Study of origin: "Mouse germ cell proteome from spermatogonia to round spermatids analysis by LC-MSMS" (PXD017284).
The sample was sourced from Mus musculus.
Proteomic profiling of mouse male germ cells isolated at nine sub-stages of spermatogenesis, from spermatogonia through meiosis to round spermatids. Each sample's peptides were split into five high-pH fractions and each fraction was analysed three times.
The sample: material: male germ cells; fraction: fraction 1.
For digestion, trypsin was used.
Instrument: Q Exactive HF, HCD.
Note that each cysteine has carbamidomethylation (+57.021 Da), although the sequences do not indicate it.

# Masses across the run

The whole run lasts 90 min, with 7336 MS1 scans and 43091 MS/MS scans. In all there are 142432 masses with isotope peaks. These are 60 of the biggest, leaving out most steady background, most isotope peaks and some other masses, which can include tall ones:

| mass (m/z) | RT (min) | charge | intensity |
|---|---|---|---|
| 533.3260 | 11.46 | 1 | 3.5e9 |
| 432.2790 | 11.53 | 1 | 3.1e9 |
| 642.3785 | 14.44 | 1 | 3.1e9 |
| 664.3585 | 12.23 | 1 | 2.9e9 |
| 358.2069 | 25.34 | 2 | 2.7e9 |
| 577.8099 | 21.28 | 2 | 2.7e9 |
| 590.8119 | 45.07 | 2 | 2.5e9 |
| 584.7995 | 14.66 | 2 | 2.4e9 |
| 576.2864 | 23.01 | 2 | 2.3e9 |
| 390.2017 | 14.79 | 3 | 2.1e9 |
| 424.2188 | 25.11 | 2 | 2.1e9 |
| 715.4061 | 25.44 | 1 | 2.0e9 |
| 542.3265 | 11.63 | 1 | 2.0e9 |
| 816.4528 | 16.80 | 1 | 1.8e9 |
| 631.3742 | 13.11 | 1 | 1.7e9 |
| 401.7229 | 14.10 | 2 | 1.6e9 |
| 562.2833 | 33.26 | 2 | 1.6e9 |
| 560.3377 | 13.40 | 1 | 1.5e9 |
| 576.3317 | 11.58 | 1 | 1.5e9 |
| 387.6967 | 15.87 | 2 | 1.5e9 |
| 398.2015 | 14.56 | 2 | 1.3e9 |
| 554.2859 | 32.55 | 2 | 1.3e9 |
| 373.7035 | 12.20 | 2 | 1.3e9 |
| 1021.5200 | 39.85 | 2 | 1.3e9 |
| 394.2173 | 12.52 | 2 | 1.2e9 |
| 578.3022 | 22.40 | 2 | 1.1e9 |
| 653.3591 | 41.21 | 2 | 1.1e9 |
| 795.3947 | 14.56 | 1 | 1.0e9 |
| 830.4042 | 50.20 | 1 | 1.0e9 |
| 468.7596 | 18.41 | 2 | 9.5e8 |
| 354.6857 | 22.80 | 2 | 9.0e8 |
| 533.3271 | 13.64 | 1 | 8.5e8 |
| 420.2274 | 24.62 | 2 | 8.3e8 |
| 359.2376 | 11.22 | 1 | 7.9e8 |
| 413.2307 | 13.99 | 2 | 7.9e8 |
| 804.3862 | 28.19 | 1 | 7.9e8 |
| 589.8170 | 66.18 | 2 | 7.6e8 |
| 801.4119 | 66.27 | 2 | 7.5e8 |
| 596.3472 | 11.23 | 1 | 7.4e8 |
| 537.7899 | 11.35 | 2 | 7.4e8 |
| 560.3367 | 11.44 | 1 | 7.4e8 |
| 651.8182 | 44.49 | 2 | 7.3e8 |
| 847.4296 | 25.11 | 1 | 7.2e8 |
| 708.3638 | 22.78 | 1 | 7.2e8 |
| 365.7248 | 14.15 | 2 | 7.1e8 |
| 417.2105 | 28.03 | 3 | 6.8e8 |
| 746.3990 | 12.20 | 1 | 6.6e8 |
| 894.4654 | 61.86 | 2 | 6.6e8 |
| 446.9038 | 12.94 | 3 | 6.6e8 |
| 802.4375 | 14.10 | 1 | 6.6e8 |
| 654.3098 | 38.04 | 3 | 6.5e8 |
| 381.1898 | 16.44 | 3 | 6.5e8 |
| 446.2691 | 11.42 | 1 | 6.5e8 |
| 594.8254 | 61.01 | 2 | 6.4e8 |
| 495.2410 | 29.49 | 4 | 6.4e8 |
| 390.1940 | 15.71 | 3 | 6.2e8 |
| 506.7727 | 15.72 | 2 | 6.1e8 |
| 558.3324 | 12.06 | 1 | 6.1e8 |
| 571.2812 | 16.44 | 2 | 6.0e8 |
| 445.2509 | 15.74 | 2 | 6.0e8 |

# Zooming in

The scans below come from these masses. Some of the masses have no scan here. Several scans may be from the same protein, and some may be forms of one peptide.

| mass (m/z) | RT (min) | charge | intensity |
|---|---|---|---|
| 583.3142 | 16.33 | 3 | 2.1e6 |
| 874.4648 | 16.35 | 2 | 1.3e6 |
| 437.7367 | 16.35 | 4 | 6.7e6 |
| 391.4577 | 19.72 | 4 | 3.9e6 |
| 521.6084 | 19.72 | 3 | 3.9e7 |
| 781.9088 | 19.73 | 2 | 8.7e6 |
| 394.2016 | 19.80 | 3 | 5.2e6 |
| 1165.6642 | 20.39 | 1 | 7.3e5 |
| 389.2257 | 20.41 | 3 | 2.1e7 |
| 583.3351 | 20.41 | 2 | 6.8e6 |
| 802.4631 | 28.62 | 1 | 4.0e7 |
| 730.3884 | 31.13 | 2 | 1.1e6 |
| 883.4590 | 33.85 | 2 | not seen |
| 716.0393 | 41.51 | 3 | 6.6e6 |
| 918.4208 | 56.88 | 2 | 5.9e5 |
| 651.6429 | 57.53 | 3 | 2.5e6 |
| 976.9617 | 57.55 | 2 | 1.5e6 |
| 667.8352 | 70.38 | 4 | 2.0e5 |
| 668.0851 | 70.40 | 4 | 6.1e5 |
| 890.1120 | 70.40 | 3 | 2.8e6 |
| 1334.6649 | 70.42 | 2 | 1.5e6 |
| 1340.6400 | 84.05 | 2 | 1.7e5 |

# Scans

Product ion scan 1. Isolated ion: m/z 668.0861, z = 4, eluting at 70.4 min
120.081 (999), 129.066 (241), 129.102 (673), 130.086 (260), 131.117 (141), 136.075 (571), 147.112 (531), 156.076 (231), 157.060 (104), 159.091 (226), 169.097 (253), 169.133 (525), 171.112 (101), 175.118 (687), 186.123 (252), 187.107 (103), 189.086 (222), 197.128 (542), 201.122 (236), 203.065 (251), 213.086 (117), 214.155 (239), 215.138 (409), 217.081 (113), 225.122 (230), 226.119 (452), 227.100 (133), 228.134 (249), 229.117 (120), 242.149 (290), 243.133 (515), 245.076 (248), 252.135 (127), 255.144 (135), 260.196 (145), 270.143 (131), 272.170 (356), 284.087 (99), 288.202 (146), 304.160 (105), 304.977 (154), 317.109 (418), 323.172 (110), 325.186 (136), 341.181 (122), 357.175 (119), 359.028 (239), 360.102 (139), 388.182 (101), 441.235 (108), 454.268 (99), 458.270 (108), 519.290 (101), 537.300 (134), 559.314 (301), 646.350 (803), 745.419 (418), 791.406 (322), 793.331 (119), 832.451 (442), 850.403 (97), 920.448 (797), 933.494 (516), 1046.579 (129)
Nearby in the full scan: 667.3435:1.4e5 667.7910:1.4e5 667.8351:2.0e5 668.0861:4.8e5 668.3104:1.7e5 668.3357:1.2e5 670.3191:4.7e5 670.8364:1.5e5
Ion assignments: b2 129.066; y1 175.118; y3++ 186.123; b3 226.119; internal PAT-H2O 252.135; y2-NH3 255.144; internal PAT 270.143; y2 272.170; b4 325.186; internal PATA 341.181; internal EVQ 357.175; internal EDD 360.102; y4 458.270; internal PVPATA 537.300; y5 559.314; y6 646.350; y7 745.419; y8 832.451; y9 933.494; y10 1046.579
Peptide: GAPVPATALEEDDEVQITSVSTSVPR at M+1 (99%)

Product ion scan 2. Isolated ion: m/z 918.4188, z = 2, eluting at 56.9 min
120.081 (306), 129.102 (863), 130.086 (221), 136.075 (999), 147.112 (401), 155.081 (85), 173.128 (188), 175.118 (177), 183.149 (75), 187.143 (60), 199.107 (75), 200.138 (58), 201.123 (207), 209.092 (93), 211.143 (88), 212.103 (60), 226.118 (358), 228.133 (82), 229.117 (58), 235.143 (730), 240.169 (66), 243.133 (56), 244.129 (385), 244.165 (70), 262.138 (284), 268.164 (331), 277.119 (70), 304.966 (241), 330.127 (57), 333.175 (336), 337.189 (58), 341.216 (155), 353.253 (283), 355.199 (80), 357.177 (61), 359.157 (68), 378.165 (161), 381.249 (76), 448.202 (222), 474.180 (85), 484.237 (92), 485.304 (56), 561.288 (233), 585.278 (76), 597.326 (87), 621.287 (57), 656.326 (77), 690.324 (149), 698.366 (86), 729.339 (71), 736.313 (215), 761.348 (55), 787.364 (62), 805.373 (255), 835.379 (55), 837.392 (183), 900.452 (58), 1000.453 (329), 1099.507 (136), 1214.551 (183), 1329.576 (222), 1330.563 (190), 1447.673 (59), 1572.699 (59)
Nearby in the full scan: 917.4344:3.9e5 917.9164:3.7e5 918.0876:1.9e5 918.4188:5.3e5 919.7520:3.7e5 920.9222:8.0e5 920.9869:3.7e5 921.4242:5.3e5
Ion assignments: immonium F 120.081; y1-H2O 129.102; y1-NH3 130.086; immonium Y 136.075; y1 147.112; internal LD-CO 201.123; internal LD 229.117; a2 235.143; internal EL 243.133; y2-H2O 244.129; y2 262.138; internal FE 277.119; internal DDV 330.127; y3 333.175; internal DKD 359.157; b3 378.165; y4 448.202; internal DKDD 474.180; y5 561.288; b5 621.287; y6 690.324; y12++ 729.339; b6 736.313; b7 835.379; y7 837.392; y8 1000.453; y10 1214.551; y11 1329.576; y13 1572.699
Peptide: YVDKDDVYFELDADK at M+1 (99%)

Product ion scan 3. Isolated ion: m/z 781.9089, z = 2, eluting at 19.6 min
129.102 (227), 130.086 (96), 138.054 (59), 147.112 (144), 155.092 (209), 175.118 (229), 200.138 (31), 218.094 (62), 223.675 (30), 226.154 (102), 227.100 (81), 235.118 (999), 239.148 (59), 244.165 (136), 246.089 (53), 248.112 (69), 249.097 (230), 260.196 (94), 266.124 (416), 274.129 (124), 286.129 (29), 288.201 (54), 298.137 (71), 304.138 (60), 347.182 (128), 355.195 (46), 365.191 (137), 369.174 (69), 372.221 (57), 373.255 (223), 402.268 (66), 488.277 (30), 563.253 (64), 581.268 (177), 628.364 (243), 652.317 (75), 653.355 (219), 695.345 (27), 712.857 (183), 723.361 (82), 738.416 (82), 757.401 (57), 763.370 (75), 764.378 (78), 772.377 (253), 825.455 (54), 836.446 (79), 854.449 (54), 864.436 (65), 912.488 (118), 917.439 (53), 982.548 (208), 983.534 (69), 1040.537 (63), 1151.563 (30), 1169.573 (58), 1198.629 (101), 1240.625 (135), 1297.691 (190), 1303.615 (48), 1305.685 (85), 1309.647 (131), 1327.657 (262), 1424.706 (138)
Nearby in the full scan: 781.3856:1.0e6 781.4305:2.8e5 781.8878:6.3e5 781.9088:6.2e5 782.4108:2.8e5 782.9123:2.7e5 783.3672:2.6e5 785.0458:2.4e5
Ion assignments: y1-H2O 129.102; y1-NH3 130.086; y1 147.112; b2-H2O 248.112; b2-NH3 249.097; y2 260.196; b2 266.124; internal PEA 298.137; b3-H2O 347.182; internal EPK 355.195; b3 365.191; internal PEAA 369.174; y4 402.268; b5-H2O 563.253; b5 581.268; y6 628.364; b12++ 652.317; y7 757.401; b8-H2O 917.439; y9 982.548; y11 1198.629; y12 1297.691; b12 1303.615
Peptide: HQVSEPKEPEAAIK (99%)
Probable co-eluting peptide: HPSAEQSSHIDVVR/2 at m/z 781.39, with y1 175.118; b2 235.118; y3 373.255; y4 488.277; y7 825.455; y8 912.488; y9 1040.537; y11 1240.625; y12 1327.657; y13 1424.706

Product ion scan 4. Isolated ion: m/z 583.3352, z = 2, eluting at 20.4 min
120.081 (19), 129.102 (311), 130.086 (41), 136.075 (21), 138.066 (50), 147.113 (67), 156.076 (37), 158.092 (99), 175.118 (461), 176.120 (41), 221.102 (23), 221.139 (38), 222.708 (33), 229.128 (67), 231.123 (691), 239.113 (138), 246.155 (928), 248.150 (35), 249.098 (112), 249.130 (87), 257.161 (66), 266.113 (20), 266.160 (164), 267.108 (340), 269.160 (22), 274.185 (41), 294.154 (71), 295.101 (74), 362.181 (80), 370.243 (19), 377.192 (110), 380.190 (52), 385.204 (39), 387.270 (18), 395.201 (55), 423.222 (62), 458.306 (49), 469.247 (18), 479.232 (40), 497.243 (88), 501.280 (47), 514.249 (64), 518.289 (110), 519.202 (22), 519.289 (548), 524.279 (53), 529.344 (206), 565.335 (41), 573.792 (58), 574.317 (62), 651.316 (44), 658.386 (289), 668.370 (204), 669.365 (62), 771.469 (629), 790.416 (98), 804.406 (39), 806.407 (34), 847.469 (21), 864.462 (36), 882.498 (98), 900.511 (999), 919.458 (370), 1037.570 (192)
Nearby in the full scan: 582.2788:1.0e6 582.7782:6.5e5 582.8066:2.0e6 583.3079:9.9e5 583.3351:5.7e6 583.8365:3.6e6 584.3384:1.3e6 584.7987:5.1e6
Ion assignments: y1-NH3 158.092; y1 175.118; y1 iso1 176.120; internal HE-CO 239.113; b2-H2O 248.150; internal HE-H2O 249.098; b2-NH3 249.130; y2-NH3 257.161; b2 266.160; internal HE 267.108; y2 274.185; internal HEI-H2O 362.181; y3-NH3 370.243; b3-H2O 377.192; internal HEI 380.190; internal IEAA 385.204; y3 387.270; b3 395.201; y4 458.306; y9++ 519.289; y5 529.344; y6 658.386; y7 771.469; y8-H2O 882.498; y8 900.511; y9 1037.570
Peptide: KHEIEAAIVR (99%)

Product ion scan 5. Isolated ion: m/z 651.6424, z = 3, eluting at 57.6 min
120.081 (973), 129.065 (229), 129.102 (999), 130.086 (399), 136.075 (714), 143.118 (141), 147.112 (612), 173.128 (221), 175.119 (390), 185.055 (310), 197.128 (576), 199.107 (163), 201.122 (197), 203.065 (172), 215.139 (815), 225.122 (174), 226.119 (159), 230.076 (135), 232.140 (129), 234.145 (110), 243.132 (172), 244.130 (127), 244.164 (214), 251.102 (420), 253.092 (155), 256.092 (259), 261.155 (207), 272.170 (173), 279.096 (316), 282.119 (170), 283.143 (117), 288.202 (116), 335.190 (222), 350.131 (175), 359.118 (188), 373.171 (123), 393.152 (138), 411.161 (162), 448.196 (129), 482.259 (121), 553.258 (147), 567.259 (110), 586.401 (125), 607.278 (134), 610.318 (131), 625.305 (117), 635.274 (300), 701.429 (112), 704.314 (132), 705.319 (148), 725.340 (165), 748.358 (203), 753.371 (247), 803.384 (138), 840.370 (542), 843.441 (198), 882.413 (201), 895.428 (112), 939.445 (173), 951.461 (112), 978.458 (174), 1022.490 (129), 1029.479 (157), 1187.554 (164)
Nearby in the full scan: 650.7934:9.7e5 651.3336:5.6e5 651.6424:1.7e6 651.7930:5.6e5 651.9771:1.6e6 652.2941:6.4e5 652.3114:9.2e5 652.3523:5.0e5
Ion assignments: immonium F 120.081; y1-H2O 129.102; y1-NH3 130.086; y1 147.112; a2 215.139; b2-H2O 225.122; y2 234.145; b2 243.132; internal SGH 282.119; y3 335.190; internal N(+0.98)DQ 359.118; internal ESGH 411.161; y4 482.259; y5 610.318; b6-H2O 635.274; y6 725.340; b7-H2O 748.358; y7 840.370; b8-H2O 895.428; y8 939.445; y10 1187.554
Peptide: EIESGHIFTVN(+0.98)DQFTSK (99%)

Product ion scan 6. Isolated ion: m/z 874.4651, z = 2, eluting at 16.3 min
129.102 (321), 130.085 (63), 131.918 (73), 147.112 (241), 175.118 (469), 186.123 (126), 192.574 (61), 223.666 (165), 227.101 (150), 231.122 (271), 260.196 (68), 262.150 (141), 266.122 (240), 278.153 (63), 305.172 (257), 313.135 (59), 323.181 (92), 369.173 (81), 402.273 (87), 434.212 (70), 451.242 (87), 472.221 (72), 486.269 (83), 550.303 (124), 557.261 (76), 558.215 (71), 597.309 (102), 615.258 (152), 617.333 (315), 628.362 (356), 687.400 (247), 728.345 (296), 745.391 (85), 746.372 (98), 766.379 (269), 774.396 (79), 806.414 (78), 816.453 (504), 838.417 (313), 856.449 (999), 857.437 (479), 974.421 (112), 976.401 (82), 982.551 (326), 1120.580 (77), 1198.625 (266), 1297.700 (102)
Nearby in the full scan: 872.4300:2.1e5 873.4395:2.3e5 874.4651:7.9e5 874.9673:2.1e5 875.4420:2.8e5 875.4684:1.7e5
Compared with scan 3, the neutral mass is about 185.11 Da heavier. Recurring here: that scan's y1, y2, y4, y6, y9, y11 and y12. Moved by the same mass: scan 3's b2 to 451.242 (b4 here), b3 to 550.303 (b5 here), b5 to 766.379 (b7 here).
Ion assignments: y1-H2O 129.102; y1-NH3 130.085; y1 147.112; b2 186.123; y2 260.196; b3-H2O 305.172; b3 323.181; internal PEAA 369.173; y4 402.273; b4-NH3 434.212; b4 451.242; b5 550.303; y6 628.362; b7 766.379; y9 982.551; b10 1120.580; y11 1198.625; y12 1297.700
Peptide: GKHQVSEPKEPEAAIK (99%)

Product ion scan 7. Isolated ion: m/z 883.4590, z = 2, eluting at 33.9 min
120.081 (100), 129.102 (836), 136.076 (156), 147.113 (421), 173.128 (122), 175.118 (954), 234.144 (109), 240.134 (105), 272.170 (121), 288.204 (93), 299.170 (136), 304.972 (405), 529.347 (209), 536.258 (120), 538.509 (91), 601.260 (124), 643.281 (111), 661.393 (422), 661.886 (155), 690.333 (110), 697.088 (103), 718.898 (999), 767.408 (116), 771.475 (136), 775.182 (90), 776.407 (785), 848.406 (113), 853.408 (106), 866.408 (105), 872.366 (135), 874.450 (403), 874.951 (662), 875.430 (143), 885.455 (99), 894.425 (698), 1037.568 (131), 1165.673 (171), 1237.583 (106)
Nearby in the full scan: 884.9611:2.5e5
Relative to scan 4, the neutral mass is about 600.25 Da heavier. Recurring here: scan 4's y1, y5, y7 and y9. Moved by the same mass: scan 4's b2 to 866.408 (b7 here).
Ion assignments: y1 175.118; y5 529.347; b5 601.260; y11++ 661.393; b12++ 690.333; y12++ 718.898; y13-H2O++ 767.408; y7 771.475; y13++ 776.407; b7-H2O 848.406; b7 866.408; precursor-H2O++ 874.450; precursor-NH3++ 874.951; y9 1037.568; y10 1165.673; b10 1237.583
Peptide: VDDDRKHEIEAAIVR (99%)

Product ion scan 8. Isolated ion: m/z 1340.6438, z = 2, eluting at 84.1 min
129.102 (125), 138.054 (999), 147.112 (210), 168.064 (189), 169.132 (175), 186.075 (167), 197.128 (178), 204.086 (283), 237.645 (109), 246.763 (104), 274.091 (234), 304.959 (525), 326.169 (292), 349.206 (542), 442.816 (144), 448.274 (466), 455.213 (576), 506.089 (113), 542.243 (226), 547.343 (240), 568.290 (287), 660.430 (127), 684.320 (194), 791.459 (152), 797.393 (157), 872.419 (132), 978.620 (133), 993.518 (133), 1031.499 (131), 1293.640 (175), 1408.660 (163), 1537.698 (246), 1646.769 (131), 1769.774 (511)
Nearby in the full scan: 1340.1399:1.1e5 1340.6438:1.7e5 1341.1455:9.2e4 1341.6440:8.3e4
Ion assignments: y1-H2O 129.102; y1 147.112; internal PVE 326.169; y3 349.206; y4 448.274; internal PVEE 455.213; y5 547.343; y6 660.430; b7 684.320; y7 791.459; b8 797.393; y9 993.518; y12 1293.640; y13 1408.660; y14 1537.698; y16 1769.774
Peptide: AASPVEELLTMEDEGNSDMLVVTTK at M+1 (90%)

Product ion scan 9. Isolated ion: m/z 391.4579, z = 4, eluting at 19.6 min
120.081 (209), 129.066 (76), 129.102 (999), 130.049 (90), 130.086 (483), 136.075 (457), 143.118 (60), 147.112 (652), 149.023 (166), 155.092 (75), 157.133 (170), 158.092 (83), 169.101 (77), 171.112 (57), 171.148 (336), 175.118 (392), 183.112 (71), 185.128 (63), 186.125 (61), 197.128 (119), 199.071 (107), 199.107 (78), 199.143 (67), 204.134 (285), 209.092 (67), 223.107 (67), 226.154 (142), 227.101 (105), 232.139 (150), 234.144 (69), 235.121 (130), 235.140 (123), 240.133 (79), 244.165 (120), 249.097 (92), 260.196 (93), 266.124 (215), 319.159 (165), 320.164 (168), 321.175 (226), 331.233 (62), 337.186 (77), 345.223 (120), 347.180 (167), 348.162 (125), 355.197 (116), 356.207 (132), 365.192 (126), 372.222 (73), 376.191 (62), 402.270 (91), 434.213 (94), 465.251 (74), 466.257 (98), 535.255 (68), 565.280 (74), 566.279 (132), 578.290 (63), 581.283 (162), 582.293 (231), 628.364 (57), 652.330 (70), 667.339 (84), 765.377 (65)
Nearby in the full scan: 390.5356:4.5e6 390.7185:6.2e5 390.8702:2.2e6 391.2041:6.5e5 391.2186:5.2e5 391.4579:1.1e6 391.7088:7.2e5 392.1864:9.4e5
The same neutral mass as scan 3, at another charge and at about the same time. The peaks in common include scan 3's b2, b3, y1, y2, y4 and y6.
Ion assignments: y1-H2O 129.102; y1-NH3 130.086; y1 147.112; b2-NH3 249.097; y2 260.196; b2 266.124; y3 331.233; internal EPK-H2O 337.186; b3-H2O 347.180; b3-NH3 348.162; internal EPK 355.197; b3 365.192; y4 402.270; b4-H2O 434.213; b10++ 581.283; y6 628.364; internal PKEPEA 652.330
Peptide: HQVSEPKEPEAAIK (99%)

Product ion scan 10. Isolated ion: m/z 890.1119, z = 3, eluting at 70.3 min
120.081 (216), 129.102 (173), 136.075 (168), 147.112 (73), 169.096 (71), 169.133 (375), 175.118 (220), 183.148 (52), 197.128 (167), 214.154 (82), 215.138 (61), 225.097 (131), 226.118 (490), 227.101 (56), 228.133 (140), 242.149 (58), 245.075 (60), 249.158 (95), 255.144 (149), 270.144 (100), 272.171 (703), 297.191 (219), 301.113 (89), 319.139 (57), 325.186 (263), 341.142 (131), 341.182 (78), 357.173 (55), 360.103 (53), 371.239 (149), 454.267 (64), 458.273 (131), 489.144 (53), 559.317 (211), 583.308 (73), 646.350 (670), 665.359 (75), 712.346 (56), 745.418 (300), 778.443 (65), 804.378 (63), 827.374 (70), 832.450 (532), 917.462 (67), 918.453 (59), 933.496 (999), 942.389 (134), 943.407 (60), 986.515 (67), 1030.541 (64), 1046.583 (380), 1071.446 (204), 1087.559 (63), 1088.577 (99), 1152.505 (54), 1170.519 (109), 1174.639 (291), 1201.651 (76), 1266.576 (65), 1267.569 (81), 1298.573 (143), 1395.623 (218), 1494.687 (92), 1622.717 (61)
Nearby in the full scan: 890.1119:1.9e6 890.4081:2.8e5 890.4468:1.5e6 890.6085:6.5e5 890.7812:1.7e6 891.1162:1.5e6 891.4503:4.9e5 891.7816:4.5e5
Ion assignments: internal AP 169.096; internal PV-CO 169.133; y1 175.118; internal PV 197.128; internal QI-CO 214.154; internal IT 215.138; b3 226.118; internal VQ 228.133; internal QI 242.149; internal ED 245.075; y2-NH3 255.144; internal PAT 270.144; y2 272.171; a4 297.191; b4 325.186; internal PATA 341.182; internal EVQ 357.173; internal EDD 360.103; y3 371.239; internal PATAL 454.267; y4 458.273; internal EEDD 489.144; y5 559.317; internal PATALE 583.308; y6 646.350; b8 665.359; y7 745.418; b9 778.443; y8 832.450; y9 933.496; y10 1046.583; y11 1174.639; b13 1266.576; b13 iso1 1267.569; b14 1395.623; b15 1494.687
Peptide: GAPVPATALEEDDEVQITSVSTSVPR (99%)

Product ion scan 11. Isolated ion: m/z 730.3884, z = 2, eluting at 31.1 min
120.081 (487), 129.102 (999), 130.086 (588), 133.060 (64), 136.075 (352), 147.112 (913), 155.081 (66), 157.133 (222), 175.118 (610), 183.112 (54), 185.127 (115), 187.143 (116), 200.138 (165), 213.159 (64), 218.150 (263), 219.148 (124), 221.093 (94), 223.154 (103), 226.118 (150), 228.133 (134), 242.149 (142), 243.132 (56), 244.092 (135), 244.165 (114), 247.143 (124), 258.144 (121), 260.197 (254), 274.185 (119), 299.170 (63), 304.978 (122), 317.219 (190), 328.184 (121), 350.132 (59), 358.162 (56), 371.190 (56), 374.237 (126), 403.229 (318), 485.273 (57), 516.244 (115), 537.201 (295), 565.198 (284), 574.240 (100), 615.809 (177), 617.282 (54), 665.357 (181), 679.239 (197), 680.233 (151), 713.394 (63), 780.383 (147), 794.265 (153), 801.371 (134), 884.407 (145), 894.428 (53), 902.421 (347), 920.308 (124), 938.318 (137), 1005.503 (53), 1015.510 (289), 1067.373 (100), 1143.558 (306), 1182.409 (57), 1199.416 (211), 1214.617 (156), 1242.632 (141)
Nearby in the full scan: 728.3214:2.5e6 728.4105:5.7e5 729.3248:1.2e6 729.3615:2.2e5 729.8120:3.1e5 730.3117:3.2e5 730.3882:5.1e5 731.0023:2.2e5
Ion assignments: y1-H2O 129.102; y1-NH3 130.086; y1 147.112; y2-H2O 200.138; y2 218.150; internal QVA 299.170; y3 317.219; internal EEV 358.162; b4 516.244; b7 801.371; b8-H2O 884.407; b8 902.421; b9 1015.510; b10 1143.558; b11 1242.632
Peptide: TREEVDATLQVAK (99%)

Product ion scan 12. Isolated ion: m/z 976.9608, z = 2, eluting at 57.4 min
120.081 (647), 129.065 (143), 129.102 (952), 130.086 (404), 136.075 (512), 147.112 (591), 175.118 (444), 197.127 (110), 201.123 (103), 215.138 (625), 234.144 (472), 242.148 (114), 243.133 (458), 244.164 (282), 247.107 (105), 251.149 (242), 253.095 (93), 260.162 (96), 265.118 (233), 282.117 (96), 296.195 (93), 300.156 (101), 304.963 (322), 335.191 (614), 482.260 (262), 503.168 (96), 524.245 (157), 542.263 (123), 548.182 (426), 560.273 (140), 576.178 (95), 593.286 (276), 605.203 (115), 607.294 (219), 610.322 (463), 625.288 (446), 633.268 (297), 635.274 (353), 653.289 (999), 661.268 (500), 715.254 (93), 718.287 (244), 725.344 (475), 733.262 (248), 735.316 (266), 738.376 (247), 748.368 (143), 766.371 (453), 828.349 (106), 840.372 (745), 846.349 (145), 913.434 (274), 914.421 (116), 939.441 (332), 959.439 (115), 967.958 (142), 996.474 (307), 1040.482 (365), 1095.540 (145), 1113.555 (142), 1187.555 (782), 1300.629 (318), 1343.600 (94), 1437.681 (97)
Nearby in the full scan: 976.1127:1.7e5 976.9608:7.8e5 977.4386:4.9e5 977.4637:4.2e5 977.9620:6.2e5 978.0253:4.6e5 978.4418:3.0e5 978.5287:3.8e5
The same neutral mass as scan 5, at another charge and at about the same time. Shared peaks include scan 5's y2, y3, y4, y5, y6, y7, y8 and y10.
Ion assignments: immonium F 120.081; y1-H2O 129.102; y1-NH3 130.086; y1 147.112; internal TV 201.123; a2 215.138; y2 234.144; b2 243.133; internal HI 251.149; internal SGH 282.117; y3 335.191; y4 482.260; y5-NH3 593.286; y5 610.322; a6 625.288; b6-H2O 635.274; b6 653.289; y6 725.344; a7 738.376; b7-H2O 748.368; b7 766.371; y7 840.372; b8 913.434; y8 939.441; precursor-H2O++ 967.958; b9-H2O 996.474; y9 1040.482; b10-H2O 1095.540; b10 1113.555; y10 1187.555; y11 1300.629; b12 1343.600; y12 1437.681
Peptide: EIESGHIFTVN(+0.98)DQFTSK (99%)

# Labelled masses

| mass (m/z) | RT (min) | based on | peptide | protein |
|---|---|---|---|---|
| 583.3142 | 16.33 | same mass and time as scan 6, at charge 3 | GKHQVSEPKEPEAAIK | Dnmt1 |
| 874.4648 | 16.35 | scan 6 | GKHQVSEPKEPEAAIK | Dnmt1 |
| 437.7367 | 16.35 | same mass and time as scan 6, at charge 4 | GKHQVSEPKEPEAAIK | Dnmt1 |
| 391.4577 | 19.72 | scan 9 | HQVSEPKEPEAAIK | Dnmt1 |
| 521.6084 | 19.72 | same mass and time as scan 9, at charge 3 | HQVSEPKEPEAAIK | Dnmt1 |
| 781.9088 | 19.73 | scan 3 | HQVSEPKEPEAAIK | Dnmt1 |
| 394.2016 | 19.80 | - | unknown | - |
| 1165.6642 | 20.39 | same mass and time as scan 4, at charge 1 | KHEIEAAIVR | Cul3 |
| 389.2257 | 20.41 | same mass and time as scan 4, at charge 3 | KHEIEAAIVR | Cul3 |
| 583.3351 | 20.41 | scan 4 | KHEIEAAIVR | Cul3 |
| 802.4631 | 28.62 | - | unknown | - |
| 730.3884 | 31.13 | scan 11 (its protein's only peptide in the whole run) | TREEVDATLQVAK | DSCC1 (rests on one peptide) |
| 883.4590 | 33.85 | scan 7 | VDDDRKHEIEAAIVR | Cul3 |
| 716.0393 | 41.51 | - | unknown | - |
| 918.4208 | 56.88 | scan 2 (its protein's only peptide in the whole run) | YVDKDDVYFELDADK at M+1 | DSCC1 (rests on one peptide) |
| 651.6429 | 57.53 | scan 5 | EIESGHIFTVN(+0.98)DQFTSK | Cul3 |
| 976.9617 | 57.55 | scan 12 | EIESGHIFTVN(+0.98)DQFTSK | Cul3 |
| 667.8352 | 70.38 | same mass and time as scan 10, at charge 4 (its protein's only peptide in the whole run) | GAPVPATALEEDDEVQITSVSTSVPR | Rcor2 (rests on one peptide) |
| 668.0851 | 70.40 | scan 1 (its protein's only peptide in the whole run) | GAPVPATALEEDDEVQITSVSTSVPR at M+1 | Rcor2 (rests on one peptide) |
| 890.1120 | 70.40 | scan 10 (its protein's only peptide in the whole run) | GAPVPATALEEDDEVQITSVSTSVPR | Rcor2 (rests on one peptide) |
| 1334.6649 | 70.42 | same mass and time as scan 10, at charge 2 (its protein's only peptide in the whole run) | GAPVPATALEEDDEVQITSVSTSVPR | Rcor2 (rests on one peptide) |
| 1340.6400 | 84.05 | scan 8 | AASPVEELLTMEDEGNSDMLVVTTK at M+1 | Tax1bp1 |

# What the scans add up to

- Scans 2 and 11: 2 peptides of Sister chromatid cohesion protein DCC1 (DSCC1, Q14AI0). These scans cover residues 10-22 and 259-273 of its 399 residues.
- Scans 3, 6 and 9: 2 peptides of DNA (cytosine-5)-methyltransferase 1 (Dnmt1, P13864). These scans cover residues 1123-1138 of its 1620 residues.
- Scans 4, 5, 7 and 12: 3 peptides of Cullin-3 (Cul3, Q9JLV5). These scans cover residues 652-668 and 695-709 of its 768 residues.